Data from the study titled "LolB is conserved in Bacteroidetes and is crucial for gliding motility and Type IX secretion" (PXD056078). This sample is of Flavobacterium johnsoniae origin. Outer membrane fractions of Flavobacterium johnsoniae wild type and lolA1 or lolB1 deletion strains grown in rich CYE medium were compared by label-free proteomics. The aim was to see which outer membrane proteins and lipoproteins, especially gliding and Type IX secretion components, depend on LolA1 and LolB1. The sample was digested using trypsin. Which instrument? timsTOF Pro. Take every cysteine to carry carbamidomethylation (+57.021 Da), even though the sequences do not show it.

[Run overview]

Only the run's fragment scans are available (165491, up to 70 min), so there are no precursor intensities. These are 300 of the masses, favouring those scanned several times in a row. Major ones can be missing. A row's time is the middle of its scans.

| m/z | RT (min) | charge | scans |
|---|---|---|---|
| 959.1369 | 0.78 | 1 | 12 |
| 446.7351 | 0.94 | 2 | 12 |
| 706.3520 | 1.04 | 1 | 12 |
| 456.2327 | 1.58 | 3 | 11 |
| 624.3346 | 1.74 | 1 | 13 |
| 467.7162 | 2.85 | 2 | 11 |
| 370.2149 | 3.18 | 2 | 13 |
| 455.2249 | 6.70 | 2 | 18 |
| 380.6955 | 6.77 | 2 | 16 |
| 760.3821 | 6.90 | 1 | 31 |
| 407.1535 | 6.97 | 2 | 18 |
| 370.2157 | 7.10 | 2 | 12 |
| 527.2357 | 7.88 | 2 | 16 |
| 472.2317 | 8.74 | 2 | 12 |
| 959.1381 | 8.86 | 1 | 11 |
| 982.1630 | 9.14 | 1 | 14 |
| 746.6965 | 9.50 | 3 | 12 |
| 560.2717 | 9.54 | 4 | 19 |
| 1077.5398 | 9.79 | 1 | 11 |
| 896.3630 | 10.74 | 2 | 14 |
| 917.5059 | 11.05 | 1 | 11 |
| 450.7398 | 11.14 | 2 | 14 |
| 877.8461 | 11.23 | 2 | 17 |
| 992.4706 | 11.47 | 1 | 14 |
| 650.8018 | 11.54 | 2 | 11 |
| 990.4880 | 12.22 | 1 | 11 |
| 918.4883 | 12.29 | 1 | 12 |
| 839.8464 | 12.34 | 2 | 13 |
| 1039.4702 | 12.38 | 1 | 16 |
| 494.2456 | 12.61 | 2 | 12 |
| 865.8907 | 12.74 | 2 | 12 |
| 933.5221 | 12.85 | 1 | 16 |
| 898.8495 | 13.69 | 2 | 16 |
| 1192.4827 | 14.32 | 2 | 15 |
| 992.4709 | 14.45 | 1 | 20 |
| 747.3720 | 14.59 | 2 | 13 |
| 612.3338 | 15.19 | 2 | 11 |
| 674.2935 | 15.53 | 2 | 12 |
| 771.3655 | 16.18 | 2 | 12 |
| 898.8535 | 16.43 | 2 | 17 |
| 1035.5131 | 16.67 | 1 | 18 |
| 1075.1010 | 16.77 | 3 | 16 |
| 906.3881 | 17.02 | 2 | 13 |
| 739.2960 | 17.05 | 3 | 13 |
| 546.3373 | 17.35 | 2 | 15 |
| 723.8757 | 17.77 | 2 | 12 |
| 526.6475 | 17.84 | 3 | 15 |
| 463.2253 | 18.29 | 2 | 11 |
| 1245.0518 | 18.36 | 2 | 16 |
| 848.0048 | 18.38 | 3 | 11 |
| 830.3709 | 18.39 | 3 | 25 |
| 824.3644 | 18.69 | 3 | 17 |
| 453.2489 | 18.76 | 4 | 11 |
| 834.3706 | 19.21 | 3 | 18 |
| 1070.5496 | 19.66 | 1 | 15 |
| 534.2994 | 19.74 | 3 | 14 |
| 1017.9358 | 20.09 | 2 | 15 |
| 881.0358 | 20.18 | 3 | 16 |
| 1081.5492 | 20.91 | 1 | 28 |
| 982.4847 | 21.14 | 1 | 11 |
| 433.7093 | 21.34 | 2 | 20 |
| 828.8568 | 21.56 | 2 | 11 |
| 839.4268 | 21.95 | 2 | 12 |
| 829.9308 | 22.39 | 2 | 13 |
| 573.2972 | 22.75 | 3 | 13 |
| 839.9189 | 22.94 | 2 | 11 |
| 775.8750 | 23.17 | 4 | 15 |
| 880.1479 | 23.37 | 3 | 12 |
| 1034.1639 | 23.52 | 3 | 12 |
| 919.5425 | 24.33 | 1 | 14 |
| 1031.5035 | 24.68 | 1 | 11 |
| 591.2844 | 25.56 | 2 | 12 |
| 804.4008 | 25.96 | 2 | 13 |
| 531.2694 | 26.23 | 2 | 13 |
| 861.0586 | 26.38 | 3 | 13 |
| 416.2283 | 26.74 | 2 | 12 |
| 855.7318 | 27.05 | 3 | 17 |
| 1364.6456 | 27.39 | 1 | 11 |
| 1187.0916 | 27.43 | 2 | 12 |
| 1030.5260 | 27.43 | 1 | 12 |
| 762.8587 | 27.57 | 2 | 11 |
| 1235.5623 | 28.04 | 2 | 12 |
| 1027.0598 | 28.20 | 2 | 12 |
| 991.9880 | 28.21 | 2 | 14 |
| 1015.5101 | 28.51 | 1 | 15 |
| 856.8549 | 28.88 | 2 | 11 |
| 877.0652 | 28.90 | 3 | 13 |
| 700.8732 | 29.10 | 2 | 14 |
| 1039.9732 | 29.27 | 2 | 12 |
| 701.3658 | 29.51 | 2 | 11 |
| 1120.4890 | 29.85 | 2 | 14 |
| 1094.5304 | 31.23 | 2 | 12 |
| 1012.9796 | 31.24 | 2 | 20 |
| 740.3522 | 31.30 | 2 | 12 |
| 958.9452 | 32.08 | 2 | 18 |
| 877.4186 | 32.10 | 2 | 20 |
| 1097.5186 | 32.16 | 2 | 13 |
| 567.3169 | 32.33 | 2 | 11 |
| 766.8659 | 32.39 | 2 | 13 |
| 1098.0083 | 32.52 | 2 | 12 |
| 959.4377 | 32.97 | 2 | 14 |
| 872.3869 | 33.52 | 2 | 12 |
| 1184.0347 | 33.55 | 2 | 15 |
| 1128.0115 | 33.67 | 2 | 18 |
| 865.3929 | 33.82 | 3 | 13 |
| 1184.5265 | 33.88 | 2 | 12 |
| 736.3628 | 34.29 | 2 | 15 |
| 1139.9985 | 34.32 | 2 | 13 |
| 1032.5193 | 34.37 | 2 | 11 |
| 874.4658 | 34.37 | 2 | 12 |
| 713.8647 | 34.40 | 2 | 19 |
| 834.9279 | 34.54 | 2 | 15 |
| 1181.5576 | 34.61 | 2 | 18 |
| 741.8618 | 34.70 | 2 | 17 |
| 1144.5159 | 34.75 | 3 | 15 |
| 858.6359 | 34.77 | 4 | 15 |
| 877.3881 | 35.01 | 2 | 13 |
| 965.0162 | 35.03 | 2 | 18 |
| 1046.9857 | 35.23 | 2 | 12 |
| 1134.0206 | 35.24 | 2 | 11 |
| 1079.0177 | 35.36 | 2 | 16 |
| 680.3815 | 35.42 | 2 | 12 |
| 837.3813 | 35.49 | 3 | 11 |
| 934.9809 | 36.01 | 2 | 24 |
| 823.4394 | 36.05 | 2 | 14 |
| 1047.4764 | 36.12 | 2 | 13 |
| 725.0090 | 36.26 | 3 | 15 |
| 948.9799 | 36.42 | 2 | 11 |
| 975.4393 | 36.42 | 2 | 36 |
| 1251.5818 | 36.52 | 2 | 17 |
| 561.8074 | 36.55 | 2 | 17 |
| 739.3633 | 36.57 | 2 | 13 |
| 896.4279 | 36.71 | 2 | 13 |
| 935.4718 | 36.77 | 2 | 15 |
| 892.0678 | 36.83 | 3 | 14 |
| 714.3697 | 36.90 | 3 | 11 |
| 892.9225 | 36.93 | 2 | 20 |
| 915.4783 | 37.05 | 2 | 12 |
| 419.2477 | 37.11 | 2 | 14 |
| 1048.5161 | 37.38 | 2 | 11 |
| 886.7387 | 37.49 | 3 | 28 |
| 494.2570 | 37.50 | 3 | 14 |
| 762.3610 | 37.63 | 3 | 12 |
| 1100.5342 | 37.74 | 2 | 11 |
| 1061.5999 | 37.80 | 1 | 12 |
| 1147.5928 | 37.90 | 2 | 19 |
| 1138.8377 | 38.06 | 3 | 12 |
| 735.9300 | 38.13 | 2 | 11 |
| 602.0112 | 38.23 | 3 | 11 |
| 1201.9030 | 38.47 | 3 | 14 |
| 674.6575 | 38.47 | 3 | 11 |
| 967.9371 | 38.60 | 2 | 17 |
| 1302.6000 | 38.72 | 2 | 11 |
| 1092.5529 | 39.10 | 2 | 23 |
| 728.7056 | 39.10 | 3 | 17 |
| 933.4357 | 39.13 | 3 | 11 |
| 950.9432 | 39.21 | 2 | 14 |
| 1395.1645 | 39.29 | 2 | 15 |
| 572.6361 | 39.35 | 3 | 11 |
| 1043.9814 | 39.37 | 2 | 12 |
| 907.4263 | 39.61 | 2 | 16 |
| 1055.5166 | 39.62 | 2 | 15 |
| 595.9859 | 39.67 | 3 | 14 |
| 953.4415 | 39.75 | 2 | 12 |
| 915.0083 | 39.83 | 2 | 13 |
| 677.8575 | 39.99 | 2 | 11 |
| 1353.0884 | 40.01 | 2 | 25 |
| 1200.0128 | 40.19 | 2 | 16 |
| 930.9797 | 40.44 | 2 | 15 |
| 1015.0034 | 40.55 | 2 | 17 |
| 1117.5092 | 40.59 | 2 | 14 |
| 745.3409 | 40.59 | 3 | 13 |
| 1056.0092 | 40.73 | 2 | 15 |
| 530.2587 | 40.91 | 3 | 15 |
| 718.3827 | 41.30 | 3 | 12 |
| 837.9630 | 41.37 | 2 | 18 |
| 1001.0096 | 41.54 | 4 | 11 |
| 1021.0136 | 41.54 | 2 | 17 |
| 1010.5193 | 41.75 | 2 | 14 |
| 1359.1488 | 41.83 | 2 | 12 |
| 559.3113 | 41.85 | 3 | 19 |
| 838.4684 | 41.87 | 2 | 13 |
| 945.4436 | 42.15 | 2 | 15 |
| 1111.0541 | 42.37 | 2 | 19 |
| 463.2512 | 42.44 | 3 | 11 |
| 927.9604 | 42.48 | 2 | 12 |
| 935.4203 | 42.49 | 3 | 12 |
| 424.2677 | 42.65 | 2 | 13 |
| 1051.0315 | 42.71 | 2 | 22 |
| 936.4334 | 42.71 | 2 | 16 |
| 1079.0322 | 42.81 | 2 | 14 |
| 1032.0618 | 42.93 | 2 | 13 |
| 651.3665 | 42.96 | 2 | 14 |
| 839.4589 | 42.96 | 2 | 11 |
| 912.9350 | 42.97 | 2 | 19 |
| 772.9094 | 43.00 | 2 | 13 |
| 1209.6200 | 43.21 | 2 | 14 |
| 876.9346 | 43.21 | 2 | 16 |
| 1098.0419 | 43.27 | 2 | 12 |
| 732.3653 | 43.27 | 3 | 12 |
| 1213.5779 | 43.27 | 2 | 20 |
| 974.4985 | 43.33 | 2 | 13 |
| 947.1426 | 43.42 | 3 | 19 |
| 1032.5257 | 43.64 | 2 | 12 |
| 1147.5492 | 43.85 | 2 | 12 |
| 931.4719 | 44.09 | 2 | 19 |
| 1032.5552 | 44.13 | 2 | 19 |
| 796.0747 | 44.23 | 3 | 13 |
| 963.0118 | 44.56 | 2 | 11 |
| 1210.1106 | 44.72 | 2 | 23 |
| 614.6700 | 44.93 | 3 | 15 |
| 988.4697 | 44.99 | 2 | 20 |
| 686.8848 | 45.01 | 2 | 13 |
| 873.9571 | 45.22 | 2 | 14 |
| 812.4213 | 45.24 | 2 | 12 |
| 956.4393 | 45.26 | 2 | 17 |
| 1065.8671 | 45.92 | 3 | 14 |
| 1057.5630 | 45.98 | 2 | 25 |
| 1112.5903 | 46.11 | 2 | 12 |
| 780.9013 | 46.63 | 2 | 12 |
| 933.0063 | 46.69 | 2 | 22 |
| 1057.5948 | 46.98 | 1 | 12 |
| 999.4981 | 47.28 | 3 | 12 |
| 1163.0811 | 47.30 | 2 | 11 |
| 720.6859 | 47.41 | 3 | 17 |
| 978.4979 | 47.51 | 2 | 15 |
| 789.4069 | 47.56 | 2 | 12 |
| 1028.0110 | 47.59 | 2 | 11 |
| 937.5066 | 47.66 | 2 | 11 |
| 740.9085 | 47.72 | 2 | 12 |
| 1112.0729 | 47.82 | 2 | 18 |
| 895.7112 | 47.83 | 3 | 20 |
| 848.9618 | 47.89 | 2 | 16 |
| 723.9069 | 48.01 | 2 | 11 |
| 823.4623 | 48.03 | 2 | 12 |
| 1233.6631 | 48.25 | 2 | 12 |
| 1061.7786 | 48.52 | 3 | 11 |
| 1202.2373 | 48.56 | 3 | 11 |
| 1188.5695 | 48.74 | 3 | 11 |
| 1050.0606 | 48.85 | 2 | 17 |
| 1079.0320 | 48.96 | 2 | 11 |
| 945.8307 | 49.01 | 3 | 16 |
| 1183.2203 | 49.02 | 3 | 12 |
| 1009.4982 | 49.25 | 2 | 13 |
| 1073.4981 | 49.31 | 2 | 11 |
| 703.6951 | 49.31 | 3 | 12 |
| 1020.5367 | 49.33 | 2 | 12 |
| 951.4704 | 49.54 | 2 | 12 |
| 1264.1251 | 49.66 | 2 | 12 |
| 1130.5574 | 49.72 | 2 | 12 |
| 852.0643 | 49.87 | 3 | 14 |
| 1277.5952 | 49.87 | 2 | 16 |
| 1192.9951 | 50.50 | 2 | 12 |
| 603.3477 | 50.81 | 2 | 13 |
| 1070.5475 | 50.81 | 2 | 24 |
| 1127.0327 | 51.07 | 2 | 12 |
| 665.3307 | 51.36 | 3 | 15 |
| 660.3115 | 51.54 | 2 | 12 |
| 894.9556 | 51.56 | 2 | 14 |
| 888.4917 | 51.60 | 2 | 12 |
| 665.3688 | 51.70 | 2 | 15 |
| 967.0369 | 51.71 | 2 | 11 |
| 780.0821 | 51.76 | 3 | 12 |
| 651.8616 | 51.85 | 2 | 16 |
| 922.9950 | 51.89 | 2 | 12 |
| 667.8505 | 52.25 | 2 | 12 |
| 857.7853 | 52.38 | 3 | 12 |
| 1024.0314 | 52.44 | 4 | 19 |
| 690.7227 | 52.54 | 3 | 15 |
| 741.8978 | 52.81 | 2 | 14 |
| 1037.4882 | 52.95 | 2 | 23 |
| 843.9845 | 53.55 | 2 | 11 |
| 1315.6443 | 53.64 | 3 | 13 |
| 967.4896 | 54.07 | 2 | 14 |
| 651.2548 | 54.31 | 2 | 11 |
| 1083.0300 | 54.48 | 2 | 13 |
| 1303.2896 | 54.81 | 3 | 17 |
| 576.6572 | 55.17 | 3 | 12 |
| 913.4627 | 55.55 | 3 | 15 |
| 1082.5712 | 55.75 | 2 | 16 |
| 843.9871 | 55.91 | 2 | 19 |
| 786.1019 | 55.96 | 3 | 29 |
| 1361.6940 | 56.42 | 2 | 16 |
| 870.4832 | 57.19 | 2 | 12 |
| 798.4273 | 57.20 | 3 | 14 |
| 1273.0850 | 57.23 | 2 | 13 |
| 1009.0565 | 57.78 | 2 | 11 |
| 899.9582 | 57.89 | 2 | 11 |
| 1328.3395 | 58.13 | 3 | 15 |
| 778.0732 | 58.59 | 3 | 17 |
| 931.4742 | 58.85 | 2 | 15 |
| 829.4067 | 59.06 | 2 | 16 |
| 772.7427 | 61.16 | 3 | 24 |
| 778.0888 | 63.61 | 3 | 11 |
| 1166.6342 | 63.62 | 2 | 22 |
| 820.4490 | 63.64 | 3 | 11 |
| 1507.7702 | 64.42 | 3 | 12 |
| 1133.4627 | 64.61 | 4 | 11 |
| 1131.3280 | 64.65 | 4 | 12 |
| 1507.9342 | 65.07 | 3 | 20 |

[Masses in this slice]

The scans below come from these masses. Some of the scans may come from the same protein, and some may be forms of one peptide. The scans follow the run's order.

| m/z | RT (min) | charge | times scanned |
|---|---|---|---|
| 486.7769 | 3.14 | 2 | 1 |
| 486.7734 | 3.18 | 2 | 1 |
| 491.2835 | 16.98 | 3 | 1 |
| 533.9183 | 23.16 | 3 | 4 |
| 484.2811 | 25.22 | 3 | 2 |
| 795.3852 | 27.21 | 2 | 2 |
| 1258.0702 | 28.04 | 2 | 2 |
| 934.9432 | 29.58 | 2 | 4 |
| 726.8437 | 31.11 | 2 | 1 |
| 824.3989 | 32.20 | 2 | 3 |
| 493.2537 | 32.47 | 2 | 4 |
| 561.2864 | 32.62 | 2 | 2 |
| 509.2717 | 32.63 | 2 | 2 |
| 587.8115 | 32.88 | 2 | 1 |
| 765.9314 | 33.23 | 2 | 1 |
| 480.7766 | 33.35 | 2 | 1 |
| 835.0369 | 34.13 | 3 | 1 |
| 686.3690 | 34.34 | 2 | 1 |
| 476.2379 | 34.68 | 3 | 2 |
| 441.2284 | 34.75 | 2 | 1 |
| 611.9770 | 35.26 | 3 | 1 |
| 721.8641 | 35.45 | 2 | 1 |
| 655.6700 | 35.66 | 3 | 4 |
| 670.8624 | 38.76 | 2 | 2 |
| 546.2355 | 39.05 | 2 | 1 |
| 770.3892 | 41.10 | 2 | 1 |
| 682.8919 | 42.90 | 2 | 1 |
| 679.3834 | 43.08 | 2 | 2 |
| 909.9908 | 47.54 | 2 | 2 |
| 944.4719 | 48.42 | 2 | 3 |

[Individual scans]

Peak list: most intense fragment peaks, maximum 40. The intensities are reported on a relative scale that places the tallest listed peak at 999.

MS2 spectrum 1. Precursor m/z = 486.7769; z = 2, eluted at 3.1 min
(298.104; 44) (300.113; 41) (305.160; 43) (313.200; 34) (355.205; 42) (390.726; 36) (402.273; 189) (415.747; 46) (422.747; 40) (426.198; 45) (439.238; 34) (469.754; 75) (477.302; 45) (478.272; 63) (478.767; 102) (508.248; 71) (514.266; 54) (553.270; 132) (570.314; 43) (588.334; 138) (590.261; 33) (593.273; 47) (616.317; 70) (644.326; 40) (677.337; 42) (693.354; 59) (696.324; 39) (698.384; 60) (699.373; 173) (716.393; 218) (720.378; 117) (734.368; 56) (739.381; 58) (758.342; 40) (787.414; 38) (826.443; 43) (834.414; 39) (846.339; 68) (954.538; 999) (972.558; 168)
Interpretation: QKQADALAK (almost certain)
Labelled peaks: [(716.393, "y7"), (402.273, "y4"), (699.373, "y7-NH3"), (588.334, "y6"), (553.270, "b5-H2O"), (698.384, "y7-H2O"), (826.443, "b8"), (422.747, "y8(2+)")]

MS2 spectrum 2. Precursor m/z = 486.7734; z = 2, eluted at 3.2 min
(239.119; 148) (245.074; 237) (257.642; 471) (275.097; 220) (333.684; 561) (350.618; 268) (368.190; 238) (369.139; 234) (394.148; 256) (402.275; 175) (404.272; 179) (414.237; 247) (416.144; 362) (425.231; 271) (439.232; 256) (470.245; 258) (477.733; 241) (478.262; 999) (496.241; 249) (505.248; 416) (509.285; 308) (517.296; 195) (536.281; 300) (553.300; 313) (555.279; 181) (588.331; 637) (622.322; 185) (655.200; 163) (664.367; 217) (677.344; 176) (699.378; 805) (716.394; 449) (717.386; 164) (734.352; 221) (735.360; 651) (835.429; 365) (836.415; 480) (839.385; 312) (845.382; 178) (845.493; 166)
The same precursor as scan 1 and at about the same time. Recurring here: that scan's y4, y6 and y7.
Interpretation: QKQADALAK (highly likely)
Labelled peaks: [(478.262, "parent-NH3(2+)"), (699.378, "y7-NH3"), (588.331, "y6"), (716.394, "y7"), (439.232, "b4-NH3"), (414.237, "y8-NH3(2+)"), (368.190, "b3-NH3"), (517.296, "y5"), (402.275, "y4")]

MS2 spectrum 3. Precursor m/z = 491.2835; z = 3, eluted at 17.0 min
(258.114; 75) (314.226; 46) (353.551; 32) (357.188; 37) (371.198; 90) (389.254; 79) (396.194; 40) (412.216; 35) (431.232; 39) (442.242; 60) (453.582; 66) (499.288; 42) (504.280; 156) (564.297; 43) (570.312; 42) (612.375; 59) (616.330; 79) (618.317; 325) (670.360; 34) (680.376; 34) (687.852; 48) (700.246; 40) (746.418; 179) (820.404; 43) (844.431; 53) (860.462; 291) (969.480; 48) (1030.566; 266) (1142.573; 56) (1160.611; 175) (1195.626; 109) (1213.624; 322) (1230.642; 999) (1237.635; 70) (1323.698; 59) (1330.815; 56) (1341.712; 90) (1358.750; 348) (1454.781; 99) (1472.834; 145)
Interpretation: LKAEGINKNDLTR (almost certain)
Labelled peaks: [(1230.642, "y11"), (1358.750, "y12"), (618.317, "y5"), (1213.624, "y11-NH3"), (860.462, "y7"), (1030.566, "y9"), (746.418, "y6"), (504.280, "y4"), (1341.712, "y12-NH3"), (389.254, "y3"), (612.375, "b6"), (1142.573, "y10-NH3"), (499.288, "b5"), (357.188, "internal NKN")]

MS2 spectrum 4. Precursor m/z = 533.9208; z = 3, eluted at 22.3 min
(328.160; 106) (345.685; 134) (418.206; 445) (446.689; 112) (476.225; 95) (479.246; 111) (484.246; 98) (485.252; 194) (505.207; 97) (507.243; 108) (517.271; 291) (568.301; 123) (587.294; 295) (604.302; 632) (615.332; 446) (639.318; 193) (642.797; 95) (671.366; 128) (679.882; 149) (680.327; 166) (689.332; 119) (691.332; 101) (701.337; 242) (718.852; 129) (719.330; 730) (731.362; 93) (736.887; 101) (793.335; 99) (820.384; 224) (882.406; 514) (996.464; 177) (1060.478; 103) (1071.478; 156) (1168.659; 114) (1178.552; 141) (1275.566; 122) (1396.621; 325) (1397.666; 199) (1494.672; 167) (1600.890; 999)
Interpretation: SKGPNSFYDSVENR (highly likely)
Labelled peaks: [(719.330, "y6"), (604.302, "y5"), (882.406, "y7"), (418.206, "y3"), (517.271, "y4"), (701.337, "b7-NH3"), (1494.672, "y13-H2O"), (484.246, "b5")]

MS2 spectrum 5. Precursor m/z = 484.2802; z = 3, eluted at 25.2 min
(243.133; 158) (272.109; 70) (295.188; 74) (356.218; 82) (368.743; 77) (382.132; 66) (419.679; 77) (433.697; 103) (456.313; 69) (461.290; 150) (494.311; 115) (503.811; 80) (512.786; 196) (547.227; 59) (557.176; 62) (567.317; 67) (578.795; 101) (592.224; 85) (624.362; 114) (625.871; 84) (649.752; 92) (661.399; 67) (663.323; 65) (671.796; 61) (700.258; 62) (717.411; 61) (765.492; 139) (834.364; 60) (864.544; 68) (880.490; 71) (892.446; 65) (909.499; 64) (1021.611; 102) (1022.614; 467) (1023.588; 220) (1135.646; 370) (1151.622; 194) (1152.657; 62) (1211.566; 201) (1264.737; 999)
Interpretation: SVLETGEIKLHPK (highly likely)
Labelled peaks: [(1264.737, "y11"), (1022.614, "y9"), (1151.622, "y10"), (461.290, "y8(2+)"), (494.311, "y4"), (624.362, "y11-NH3(2+)"), (864.544, "y7"), (567.317, "y10-H2O(2+)")]

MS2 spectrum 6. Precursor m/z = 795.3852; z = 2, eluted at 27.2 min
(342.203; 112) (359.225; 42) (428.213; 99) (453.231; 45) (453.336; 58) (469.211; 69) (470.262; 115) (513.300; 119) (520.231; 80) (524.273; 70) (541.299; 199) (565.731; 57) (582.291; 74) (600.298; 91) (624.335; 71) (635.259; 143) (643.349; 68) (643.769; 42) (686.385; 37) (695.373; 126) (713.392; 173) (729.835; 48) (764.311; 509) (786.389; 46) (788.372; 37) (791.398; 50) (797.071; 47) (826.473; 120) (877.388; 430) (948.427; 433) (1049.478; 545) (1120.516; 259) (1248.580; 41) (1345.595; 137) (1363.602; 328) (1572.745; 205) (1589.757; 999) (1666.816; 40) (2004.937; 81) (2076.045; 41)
Interpretation: LIDQATAIEDDETR (almost certain)
Labelled peaks: [(1049.478, "y9"), (764.311, "y6"), (948.427, "y8"), (877.388, "y7"), (1363.602, "y12"), (1120.516, "y10"), (541.299, "b5"), (713.392, "b7"), (635.259, "y5"), (1345.595, "y12-H2O"), (695.373, "b7-H2O"), (826.473, "b8"), (470.262, "b4"), (342.203, "b3"), (428.213, "internal IDQA"), (520.231, "y4"), (624.335, "b6-H2O"), (524.273, "b5-NH3"), (729.835, "y13-H2O(2+)"), (786.389, "parent-H2O(2+)"), (453.231, "b4-NH3"), (1248.580, "y11")]

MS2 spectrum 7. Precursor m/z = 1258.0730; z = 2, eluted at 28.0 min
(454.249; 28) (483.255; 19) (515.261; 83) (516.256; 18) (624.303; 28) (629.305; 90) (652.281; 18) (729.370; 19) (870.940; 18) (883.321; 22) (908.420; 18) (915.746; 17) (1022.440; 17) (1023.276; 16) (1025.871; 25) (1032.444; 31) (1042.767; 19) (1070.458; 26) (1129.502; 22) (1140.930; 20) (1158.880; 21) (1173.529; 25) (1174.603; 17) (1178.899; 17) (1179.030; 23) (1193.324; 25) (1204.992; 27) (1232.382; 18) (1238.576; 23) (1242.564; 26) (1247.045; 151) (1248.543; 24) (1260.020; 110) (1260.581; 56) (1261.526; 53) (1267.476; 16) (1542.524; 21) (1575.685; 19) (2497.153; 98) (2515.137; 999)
Interpretation: SAVTIQESNTTEYANNYNPENR (highly likely)
Labelled peaks: [(2515.137, "parent"), (629.305, "y5"), (515.261, "y4"), (1070.458, "y18-NH3(2+)"), (1179.030, "y20(2+)"), (1129.502, "y19(2+)"), (729.370, "b7"), (1022.440, "y17(2+)")]

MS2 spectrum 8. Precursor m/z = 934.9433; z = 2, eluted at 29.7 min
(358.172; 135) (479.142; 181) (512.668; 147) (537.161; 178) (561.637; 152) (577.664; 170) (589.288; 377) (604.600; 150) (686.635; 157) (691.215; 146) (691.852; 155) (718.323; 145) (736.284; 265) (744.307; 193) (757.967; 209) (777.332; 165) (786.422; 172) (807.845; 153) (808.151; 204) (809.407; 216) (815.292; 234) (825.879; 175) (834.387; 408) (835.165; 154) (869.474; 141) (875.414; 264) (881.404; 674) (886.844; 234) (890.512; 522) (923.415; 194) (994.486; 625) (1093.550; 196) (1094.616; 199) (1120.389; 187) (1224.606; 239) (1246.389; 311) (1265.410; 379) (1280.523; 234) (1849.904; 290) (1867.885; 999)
Interpretation: TTLSDEEVIYEEQQGK (highly likely)
Labelled peaks: [(881.404, "y7"), (994.486, "y8"), (589.288, "y5"), (875.414, "b8"), (1093.550, "y9"), (718.323, "y6")]

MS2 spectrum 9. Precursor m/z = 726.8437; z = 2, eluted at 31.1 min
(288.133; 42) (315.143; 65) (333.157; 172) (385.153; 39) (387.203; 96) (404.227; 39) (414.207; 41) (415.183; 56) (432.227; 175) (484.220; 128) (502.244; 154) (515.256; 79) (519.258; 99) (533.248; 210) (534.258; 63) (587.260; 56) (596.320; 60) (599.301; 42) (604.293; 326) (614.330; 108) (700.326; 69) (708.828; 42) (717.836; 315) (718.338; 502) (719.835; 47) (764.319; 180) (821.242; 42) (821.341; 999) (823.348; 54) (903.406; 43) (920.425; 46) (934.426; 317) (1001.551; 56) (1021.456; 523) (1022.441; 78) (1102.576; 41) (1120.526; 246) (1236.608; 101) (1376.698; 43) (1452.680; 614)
Interpretation: QGFVSIGCAPCTR (almost certain)
Labelled peaks: [(821.341, "y7"), (1452.680, "parent"), (1021.456, "y9"), (718.338, "parent-H2O(2+)+i"), (604.293, "y5"), (934.426, "y8"), (717.836, "parent-H2O(2+)"), (1120.526, "y10"), (533.248, "y4"), (764.319, "y6"), (432.227, "b4"), (333.157, "b3"), (614.330, "b6-H2O"), (519.258, "b5"), (315.143, "b3-H2O"), (587.260, "y5-NH3"), (920.425, "b9"), (903.406, "b9-NH3"), (404.227, "a4")]

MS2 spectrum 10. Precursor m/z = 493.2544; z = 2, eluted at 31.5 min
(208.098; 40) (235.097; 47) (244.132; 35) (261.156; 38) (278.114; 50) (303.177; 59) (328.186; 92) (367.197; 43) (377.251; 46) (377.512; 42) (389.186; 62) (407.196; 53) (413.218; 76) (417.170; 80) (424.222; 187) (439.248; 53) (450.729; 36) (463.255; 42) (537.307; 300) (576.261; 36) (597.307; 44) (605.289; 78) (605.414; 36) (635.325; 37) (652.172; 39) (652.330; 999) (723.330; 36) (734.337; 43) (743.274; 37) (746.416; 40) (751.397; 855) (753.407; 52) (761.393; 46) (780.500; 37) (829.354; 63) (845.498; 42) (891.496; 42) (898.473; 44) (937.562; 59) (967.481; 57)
Interpretation: SFVDLYNK (almost certain)
Labelled peaks: [(652.330, "y5"), (751.397, "y6"), (537.307, "y4"), (424.222, "y3"), (328.186, "internal VDL"), (407.196, "y3-NH3"), (278.114, "internal YN"), (898.473, "y7"), (367.197, "y6-H2O(2+)"), (261.156, "y2"), (244.132, "y2-NH3")]

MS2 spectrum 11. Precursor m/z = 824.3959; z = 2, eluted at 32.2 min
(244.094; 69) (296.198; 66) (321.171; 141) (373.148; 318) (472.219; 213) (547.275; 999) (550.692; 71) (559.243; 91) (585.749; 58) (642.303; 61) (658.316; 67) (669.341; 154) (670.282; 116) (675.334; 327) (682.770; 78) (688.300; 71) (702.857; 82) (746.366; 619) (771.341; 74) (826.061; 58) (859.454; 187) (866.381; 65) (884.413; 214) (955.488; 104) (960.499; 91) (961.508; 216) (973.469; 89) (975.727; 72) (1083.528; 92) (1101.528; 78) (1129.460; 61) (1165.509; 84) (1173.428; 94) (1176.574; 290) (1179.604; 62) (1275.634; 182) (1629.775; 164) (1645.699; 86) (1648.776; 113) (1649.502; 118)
Interpretation: GWEVSETIAQPESSK (almost certain)
Labelled peaks: [(547.275, "y5"), (746.366, "y7"), (675.334, "y6"), (373.148, "b3"), (1176.574, "y11"), (884.413, "b8-H2O"), (472.219, "b4"), (859.454, "y8"), (1275.634, "y12"), (321.171, "y3"), (670.282, "b6-H2O"), (1083.528, "b10-H2O"), (559.243, "b5"), (960.499, "y9"), (973.469, "b9"), (702.857, "y13(2+)"), (1101.528, "b10"), (771.341, "b7-H2O"), (688.300, "b6"), (658.316, "y6-NH3")]

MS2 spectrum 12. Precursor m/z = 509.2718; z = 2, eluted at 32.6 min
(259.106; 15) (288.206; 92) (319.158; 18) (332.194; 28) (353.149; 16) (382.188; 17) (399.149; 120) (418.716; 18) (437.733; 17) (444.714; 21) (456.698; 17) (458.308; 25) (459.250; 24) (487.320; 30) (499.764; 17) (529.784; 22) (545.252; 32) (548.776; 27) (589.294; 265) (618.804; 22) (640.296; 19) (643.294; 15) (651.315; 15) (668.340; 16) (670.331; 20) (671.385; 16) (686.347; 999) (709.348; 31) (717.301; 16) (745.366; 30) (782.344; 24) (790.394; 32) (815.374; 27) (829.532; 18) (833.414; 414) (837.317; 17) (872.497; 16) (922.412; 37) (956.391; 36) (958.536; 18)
Interpretation: AIFPGEDIR (almost certain)
Labelled peaks: [(686.347, "y6"), (833.414, "y7"), (589.294, "y5"), (399.149, "internal PGED"), (288.206, "y2"), (332.194, "b3"), (668.340, "y6-H2O")]

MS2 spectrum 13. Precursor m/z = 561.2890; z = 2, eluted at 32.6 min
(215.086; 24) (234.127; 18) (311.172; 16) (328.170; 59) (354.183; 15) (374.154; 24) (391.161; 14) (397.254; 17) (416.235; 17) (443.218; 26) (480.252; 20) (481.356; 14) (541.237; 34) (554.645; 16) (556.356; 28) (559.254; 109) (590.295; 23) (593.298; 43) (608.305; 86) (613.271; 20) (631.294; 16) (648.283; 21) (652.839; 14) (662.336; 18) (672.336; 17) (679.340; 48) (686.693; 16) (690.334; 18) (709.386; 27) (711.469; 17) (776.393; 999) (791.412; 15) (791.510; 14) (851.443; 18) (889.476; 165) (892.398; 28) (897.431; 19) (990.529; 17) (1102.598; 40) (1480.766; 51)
Interpretation: MTIPAQFDAK (almost certain)
Labelled peaks: [(776.393, "y7"), (889.476, "y8"), (559.254, "internal PAQFD"), (608.305, "y5"), (328.170, "b3-H2O"), (679.340, "y6"), (215.086, "b2-H2O"), (590.295, "y5-H2O"), (480.252, "y4"), (990.529, "y9"), (391.161, "internal QFD")]

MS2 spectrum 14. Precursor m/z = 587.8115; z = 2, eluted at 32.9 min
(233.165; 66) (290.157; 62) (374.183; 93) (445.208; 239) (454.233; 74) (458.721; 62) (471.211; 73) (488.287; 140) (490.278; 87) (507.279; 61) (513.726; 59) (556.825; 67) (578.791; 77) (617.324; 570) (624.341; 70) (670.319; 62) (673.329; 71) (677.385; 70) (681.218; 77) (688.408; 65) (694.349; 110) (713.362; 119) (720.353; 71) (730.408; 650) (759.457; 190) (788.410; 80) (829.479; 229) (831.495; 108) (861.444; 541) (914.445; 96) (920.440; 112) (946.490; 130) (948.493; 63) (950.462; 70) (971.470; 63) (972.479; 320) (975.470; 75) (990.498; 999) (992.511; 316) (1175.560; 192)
Interpretation: AIEMLENNLK (almost certain)
Labelled peaks: [(990.498, "y8"), (730.408, "y6"), (617.324, "y5"), (861.444, "y7"), (972.479, "y8-H2O"), (445.208, "b4"), (488.287, "y4")]

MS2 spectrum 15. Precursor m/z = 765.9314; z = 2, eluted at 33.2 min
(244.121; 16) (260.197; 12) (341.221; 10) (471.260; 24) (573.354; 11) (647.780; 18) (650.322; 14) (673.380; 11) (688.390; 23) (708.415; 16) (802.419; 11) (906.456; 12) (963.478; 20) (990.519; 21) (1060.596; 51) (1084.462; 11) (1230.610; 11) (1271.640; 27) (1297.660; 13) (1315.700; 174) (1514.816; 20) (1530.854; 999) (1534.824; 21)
Interpretation: DKNIPFKDAIELK (highly likely)
Labelled peaks: [(1530.854, "parent"), (1060.596, "y9"), (1271.640, "b11"), (471.260, "b4"), (688.390, "y6"), (708.415, "y12(2+)"), (260.197, "y2"), (573.354, "y5")]

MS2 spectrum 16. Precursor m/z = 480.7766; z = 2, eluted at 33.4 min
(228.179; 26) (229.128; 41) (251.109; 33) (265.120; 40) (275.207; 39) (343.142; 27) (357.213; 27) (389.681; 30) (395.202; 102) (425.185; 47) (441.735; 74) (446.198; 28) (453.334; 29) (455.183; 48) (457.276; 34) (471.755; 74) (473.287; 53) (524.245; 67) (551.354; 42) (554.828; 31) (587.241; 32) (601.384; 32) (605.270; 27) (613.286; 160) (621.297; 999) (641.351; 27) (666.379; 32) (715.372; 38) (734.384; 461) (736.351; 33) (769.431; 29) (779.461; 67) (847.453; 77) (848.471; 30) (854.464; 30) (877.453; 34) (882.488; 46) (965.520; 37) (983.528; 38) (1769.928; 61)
Interpretation: LIIPEYGR (almost certain)
Labelled peaks: [(621.297, "y5"), (734.384, "y6"), (395.202, "y3"), (524.245, "y4")]

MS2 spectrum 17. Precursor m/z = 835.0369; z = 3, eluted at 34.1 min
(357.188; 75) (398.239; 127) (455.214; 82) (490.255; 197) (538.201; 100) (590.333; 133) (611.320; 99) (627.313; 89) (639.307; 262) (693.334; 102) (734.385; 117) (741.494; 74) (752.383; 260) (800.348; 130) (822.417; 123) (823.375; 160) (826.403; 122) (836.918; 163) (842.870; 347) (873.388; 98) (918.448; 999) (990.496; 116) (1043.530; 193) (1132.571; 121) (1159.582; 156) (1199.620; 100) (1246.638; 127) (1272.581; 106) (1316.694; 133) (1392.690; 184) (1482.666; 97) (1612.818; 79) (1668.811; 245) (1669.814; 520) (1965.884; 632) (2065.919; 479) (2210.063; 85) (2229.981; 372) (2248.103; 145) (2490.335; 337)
Interpretation: SGEYTGYSSDAVSAFTMEKDTEK (about even)
Labelled peaks: [(1965.884, "y18"), (2229.981, "y20"), (693.334, "y12(2+)"), (873.388, "y16(2+)")]

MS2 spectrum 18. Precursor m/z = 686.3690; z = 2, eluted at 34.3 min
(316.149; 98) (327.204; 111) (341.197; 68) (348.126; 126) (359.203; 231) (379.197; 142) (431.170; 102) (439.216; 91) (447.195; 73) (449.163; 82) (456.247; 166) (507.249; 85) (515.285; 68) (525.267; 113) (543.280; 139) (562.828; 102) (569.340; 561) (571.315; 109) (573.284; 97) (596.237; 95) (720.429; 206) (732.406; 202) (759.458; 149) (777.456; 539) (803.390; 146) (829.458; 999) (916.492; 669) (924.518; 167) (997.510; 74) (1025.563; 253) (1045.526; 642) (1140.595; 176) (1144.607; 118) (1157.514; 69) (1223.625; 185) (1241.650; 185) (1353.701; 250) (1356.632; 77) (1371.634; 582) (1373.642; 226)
Interpretation: LNVESPYPIPSR (almost certain)
Labelled peaks: [(829.458, "y7"), (916.492, "y8"), (1045.526, "y9"), (569.340, "y5"), (359.203, "y3"), (732.406, "y6"), (456.247, "b4"), (803.390, "b7"), (543.280, "b5"), (1144.607, "y10"), (525.267, "b5-H2O"), (327.204, "b3"), (316.149, "internal VES"), (439.216, "b4-NH3"), (515.285, "a5"), (341.197, "y3-H2O")]

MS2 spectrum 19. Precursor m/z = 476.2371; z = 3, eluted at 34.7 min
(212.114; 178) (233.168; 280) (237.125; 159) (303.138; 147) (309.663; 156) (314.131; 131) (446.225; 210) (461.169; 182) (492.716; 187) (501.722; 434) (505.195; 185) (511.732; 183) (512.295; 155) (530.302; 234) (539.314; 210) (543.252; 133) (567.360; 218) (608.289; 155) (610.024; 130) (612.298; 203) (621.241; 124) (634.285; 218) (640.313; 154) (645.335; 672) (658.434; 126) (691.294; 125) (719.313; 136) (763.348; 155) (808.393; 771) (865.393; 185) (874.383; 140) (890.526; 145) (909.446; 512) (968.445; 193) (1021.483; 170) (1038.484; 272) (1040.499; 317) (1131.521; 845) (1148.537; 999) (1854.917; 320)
Interpretation: LFQETYDVFHK (almost certain)
Labelled peaks: [(1148.537, "y9-H2O"), (808.393, "y6"), (645.335, "y5"), (909.446, "y7"), (233.168, "a2"), (1038.484, "y8"), (530.302, "y4"), (446.225, "y7-H2O(2+)"), (512.295, "y4-H2O")]

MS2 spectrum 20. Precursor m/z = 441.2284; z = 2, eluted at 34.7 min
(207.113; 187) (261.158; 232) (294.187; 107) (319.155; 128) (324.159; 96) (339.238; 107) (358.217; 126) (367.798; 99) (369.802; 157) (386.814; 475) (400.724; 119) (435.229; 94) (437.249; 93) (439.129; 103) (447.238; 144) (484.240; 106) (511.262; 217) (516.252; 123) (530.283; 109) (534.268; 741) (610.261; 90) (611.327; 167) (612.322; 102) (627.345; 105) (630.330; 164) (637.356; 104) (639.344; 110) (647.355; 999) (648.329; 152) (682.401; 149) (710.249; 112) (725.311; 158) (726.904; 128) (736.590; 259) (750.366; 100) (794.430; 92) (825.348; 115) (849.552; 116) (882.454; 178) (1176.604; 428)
Interpretation: SFLSWNK (almost certain)
Labelled peaks: [(647.355, "y5"), (534.268, "y4"), (261.158, "y2"), (207.113, "a2"), (630.330, "y5-NH3"), (447.238, "y3"), (516.252, "y4-H2O"), (435.229, "b4"), (794.430, "y6")]

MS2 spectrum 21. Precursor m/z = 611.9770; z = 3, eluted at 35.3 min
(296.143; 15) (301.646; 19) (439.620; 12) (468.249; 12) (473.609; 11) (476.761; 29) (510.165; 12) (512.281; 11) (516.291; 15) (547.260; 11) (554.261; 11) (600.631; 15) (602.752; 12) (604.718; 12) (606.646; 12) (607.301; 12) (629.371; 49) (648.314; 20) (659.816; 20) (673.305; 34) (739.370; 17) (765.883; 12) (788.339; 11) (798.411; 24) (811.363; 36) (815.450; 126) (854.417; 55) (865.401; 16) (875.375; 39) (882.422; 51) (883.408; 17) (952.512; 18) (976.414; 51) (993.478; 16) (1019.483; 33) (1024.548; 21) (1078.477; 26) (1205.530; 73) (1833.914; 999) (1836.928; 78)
Interpretation: RFENTYAHWLNNIR (almost certain)
Labelled peaks: [(1833.914, "parent"), (815.450, "y6"), (1205.530, "b9"), (854.417, "a7"), (882.422, "b7"), (629.371, "y5"), (811.363, "b6"), (1019.483, "b8"), (476.761, "y7(2+)"), (798.411, "y6-NH3"), (648.314, "b5"), (659.816, "b10(2+)"), (952.512, "y7"), (865.401, "b7-NH3"), (516.291, "y4"), (468.249, "y7-NH3(2+)"), (765.883, "y12(2+)"), (547.260, "b4"), (512.281, "y8(2+)")]

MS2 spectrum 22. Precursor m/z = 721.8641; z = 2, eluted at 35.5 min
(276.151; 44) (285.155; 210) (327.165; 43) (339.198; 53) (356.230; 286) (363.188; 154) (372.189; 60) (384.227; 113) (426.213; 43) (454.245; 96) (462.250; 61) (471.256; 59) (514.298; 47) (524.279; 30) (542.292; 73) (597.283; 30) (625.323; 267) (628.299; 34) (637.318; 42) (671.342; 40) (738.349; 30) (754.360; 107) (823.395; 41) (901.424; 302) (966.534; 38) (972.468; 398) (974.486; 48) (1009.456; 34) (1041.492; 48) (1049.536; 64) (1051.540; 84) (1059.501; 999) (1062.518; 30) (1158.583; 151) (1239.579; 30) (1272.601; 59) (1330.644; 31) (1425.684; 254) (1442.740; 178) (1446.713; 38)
Interpretation: LGNVSAFEYVSEK (almost certain)
Labelled peaks: [(1059.501, "y9"), (972.468, "y8"), (901.424, "y7"), (356.230, "a4"), (625.323, "y5"), (285.155, "b3"), (363.188, "y3"), (1158.583, "y10"), (384.227, "b4"), (754.360, "y6"), (542.292, "b6"), (462.250, "y4"), (372.189, "internal NVSA"), (471.256, "b5"), (1272.601, "y11"), (1041.492, "y9-H2O"), (514.298, "a6"), (276.151, "y2"), (671.342, "b7-H2O"), (628.299, "y11-NH3(2+)"), (1062.518, "b10-H2O"), (524.279, "b6-H2O")]

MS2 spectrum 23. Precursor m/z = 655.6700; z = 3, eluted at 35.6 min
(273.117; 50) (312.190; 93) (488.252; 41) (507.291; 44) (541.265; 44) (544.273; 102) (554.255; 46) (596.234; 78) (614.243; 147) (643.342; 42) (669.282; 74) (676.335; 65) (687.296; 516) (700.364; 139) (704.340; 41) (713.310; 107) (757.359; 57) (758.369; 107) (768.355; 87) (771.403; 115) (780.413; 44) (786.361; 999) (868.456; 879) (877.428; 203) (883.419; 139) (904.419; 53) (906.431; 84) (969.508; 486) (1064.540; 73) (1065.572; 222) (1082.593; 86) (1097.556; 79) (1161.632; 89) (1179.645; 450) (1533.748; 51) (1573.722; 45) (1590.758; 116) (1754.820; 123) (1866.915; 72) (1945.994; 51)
Interpretation: no confident match

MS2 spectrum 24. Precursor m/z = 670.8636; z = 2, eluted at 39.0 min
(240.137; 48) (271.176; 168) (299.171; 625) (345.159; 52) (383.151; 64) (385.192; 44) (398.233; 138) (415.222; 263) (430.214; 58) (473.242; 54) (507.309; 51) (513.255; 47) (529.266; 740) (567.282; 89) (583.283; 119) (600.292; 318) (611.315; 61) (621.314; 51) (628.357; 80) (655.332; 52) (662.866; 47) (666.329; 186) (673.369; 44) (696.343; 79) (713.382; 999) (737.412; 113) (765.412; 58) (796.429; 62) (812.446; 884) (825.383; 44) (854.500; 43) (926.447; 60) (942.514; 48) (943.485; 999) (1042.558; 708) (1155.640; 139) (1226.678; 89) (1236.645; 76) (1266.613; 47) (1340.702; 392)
Interpretation: NALVMVIANHMK (almost certain)
Labelled peaks: [(713.382, "y6"), (943.485, "y8"), (812.446, "y7"), (1042.558, "y9"), (299.171, "b3"), (600.292, "y5"), (271.176, "a3"), (1155.640, "y10"), (1226.678, "y11"), (628.357, "b6"), (696.343, "y6-NH3"), (383.151, "internal NHM"), (611.315, "b6-NH3"), (926.447, "y8-NH3")]

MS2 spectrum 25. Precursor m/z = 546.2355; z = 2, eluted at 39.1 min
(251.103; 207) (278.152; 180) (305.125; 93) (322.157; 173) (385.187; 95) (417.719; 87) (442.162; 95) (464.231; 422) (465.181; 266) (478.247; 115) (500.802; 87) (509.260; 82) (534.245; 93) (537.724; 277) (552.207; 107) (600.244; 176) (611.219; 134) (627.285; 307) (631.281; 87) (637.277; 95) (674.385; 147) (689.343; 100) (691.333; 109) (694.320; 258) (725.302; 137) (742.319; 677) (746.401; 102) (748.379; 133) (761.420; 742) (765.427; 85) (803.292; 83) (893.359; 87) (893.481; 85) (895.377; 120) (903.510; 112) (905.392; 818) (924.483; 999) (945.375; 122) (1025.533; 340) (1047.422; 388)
Interpretation: WYDYWMK (almost certain)
Labelled peaks: [(905.392, "y6"), (742.319, "y5"), (464.231, "y3"), (627.285, "y4"), (537.724, "parent-NH3(2+)"), (465.181, "b3"), (278.152, "y2"), (322.157, "a2"), (725.302, "y5-NH3"), (945.375, "b6"), (442.162, "internal YDY")]

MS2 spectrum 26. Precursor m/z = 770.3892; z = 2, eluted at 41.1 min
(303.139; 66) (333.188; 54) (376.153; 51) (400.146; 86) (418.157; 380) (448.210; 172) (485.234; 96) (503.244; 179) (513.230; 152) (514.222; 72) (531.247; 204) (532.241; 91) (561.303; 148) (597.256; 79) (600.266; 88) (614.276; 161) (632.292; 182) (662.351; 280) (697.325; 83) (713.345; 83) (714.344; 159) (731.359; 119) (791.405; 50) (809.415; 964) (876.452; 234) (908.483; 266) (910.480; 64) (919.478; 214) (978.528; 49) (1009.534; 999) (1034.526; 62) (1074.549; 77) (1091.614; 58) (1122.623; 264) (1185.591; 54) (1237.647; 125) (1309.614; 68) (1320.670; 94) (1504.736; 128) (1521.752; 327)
Interpretation: SNTDITVFTLDTGR (almost certain)
Labelled peaks: [(1009.534, "y9"), (809.415, "y7"), (418.157, "b4"), (662.351, "y6"), (908.483, "y8"), (1122.623, "y10"), (531.247, "b5"), (632.292, "b6"), (503.244, "a5"), (448.210, "y4"), (614.276, "b6-H2O"), (714.344, "b7-NH3"), (513.230, "b5-H2O"), (561.303, "y5"), (1237.647, "y11"), (731.359, "b7"), (1320.670, "y12-H2O"), (400.146, "b4-H2O"), (713.345, "b7-H2O"), (1074.549, "b10-H2O"), (514.222, "b5-NH3"), (333.188, "y3"), (791.405, "y7-H2O")]

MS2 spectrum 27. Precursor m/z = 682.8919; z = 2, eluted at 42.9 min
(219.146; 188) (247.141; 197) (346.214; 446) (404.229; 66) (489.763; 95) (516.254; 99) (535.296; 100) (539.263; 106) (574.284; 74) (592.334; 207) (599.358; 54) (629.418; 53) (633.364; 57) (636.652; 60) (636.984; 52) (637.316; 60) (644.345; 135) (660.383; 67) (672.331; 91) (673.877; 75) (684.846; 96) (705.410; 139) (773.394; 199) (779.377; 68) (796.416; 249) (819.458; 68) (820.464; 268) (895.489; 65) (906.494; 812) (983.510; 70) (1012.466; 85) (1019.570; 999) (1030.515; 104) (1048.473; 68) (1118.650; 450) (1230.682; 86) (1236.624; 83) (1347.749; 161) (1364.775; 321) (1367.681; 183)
Interpretation: VFVLSNLTSSAVK (almost certain)
Labelled peaks: [(1019.570, "y10"), (906.494, "y9"), (1118.650, "y11"), (346.214, "b3"), (592.334, "y6"), (247.141, "b2"), (219.146, "a2"), (705.410, "y7"), (673.877, "parent-H2O(2+)"), (819.458, "y8"), (660.383, "b6"), (633.364, "y12(2+)")]

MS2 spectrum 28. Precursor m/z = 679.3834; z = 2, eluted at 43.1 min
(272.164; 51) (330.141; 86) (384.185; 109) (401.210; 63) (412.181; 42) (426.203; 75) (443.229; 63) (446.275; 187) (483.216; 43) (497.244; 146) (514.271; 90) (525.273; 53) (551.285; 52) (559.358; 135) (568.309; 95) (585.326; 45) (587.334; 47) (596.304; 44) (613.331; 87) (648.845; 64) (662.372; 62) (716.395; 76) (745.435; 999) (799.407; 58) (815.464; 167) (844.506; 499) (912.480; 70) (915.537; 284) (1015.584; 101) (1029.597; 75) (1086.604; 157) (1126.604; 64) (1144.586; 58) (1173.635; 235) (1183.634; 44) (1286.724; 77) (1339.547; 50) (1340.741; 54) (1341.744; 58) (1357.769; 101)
Interpretation: ALSGNAVWITGLR (almost certain)
Labelled peaks: [(745.435, "y6"), (844.506, "y7"), (915.537, "y8"), (1173.635, "y11"), (446.275, "y4"), (1086.604, "y10"), (497.244, "b6-NH3"), (559.358, "y5"), (1357.769, "parent"), (514.271, "b6"), (613.331, "b7"), (330.141, "internal SGNA"), (1286.724, "y12"), (426.203, "b5-NH3"), (1029.597, "y9"), (912.480, "b9"), (443.229, "b5"), (799.407, "b8"), (272.164, "b3"), (587.334, "y11(2+)"), (596.304, "b7-NH3"), (1183.634, "b12")]

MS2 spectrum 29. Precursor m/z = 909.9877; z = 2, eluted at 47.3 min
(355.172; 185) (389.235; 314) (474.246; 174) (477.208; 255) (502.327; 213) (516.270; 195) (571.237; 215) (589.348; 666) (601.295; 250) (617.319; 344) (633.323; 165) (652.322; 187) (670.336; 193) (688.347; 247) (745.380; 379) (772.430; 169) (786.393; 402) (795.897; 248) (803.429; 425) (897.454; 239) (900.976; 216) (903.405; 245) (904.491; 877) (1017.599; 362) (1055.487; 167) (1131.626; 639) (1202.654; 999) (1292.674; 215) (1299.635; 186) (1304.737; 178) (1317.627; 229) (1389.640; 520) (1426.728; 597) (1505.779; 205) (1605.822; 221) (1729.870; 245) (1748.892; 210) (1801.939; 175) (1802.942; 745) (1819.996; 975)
Interpretation: TIVSDTANLSDLSLLEK (almost certain)
Labelled peaks: [(1202.654, "y11"), (904.491, "y8"), (589.348, "y5"), (1131.626, "y10"), (1017.599, "y9"), (617.319, "b6"), (389.235, "y3"), (688.347, "b7"), (897.454, "b9-H2O"), (1317.627, "b13"), (900.976, "parent-H2O(2+)"), (502.327, "y4"), (1505.779, "y14"), (516.270, "b5"), (670.336, "b7-H2O"), (1299.635, "b13-H2O")]

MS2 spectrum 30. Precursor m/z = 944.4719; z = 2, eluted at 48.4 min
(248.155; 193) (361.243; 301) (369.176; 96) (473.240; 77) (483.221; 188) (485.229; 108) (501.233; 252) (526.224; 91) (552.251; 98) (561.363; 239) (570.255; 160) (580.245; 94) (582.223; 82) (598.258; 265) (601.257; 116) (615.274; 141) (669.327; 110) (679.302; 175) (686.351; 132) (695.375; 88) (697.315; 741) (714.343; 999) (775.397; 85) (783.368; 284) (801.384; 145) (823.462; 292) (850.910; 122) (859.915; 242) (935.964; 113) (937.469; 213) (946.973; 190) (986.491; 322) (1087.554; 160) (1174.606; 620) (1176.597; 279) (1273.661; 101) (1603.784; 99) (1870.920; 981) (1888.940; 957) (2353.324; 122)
Interpretation: GINSENVSTYFDSIITK (almost certain)
Labelled peaks: [(714.343, "b7"), (697.315, "b7-NH3"), (1174.606, "y10"), (361.243, "y3"), (823.462, "y7"), (783.368, "b8-H2O"), (598.258, "b6-NH3"), (501.233, "b5"), (561.363, "y5"), (483.221, "b5-H2O"), (1087.554, "y9"), (801.384, "b8"), (615.274, "b6"), (686.351, "a7"), (850.910, "y15-NH3(2+)"), (935.964, "parent-NH3(2+)"), (1273.661, "y11"), (1603.784, "y14"), (473.240, "a5")]

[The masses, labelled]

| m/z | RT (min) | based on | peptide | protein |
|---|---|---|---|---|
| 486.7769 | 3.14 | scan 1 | QKQADALAK | valS |
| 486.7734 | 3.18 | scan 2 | QKQADALAK | valS |
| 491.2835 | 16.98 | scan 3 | LKAEGINKNDLTR | valS |
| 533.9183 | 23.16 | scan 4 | SKGPNSFYDSVENR | cysH |
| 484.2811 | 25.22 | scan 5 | SVLETGEIKLHPK | valS |
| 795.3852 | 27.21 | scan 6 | LIDQATAIEDDETR | DUF4290 domain-containing protein (A0A1M5KLC8) |
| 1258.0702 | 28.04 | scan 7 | SAVTIQESNTTEYANNYNPENR | Glycosidase (A0A1M5H8C1) |
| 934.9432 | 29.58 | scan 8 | TTLSDEEVIYEEQQGK | valS |
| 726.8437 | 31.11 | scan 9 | QGFVSIGCAPCTR | cysH |
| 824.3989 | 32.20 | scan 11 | GWEVSETIAQPESSK | valS |
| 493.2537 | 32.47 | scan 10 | SFVDLYNK | valS |
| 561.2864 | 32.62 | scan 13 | MTIPAQFDAK | valS |
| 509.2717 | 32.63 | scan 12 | AIFPGEDIR | cysH |
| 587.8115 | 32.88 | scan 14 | AIEMLENNLK | valS |
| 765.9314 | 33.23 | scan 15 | DKNIPFKDAIELK | valS |
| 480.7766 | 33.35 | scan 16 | LIIPEYGR | DUF4290 domain-containing protein (A0A1M5KLC8) |
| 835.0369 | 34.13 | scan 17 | SGEYTGYSSDAVSAFTMEKDTEK (uncertain) | Glycosidase (A0A1M5H8C1), if the peptide is right |
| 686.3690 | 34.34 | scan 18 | LNVESPYPIPSR | DUF4290 domain-containing protein (A0A1M5KLC8) |
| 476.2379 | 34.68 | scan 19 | LFQETYDVFHK | cysH |
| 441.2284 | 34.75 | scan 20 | SFLSWNK | DUF4290 domain-containing protein (A0A1M5KLC8) |
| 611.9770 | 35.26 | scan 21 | RFENTYAHWLNNIR | valS |
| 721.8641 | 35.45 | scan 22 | LGNVSAFEYVSEK | valS |
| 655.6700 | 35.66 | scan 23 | unknown | - |
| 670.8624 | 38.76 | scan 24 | NALVMVIANHMK | DUF4290 domain-containing protein (A0A1M5KLC8) |
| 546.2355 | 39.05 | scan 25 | WYDYWMK | valS |
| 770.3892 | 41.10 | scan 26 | SNTDITVFTLDTGR | cysH |
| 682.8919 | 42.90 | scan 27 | VFVLSNLTSSAVK | Glycosidase (A0A1M5H8C1) |
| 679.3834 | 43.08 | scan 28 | ALSGNAVWITGLR | cysH |
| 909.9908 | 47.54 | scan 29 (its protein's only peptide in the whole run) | TIVSDTANLSDLSLLEK | NAD(P)-dependent dehydrogenase, short-chain alcohol dehydrogenase family (A0A1M5VDE5) (rests on one peptide) |
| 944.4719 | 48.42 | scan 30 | GINSENVSTYFDSIITK | valS |

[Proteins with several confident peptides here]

- Scans 1, 2, 3, 5, 8, 10, 11, 13, 14, 15, 21, 22, 25 and 30: 13 peptides of Valine--tRNA ligase (valS, A5FHM0). These scans cover residues 1-10, 16-22, 95-107, 156-163, 181-196, 372-398, 598-612, 677-686, 747-789 and 857-865 of its 877 residues.
- Scans 4, 9, 12, 19, 26 and 28: 6 peptides of Adenosine 5'-phosphosulfate reductase (cysH, A5FJT3). These scans cover residues 53-77, 102-115, 130-142 and 194-215 of its 236 residues.
- Scans 6, 16, 18, 20 and 24: 5 peptides of DUF4290 domain-containing protein (SAMN05444388_103114, A0A1M5KLC8). These scans cover residues 26-33, 38-51, 91-102, 145-156 and 158-164 of its 238 residues.
- Scans 7 and 27: 2 peptides of Glycosidase (SAMN05444388_101741, A0A1M5H8C1). These scans cover residues 275-296 and 410-422 of its 460 residues. Scan 17 may belong here too.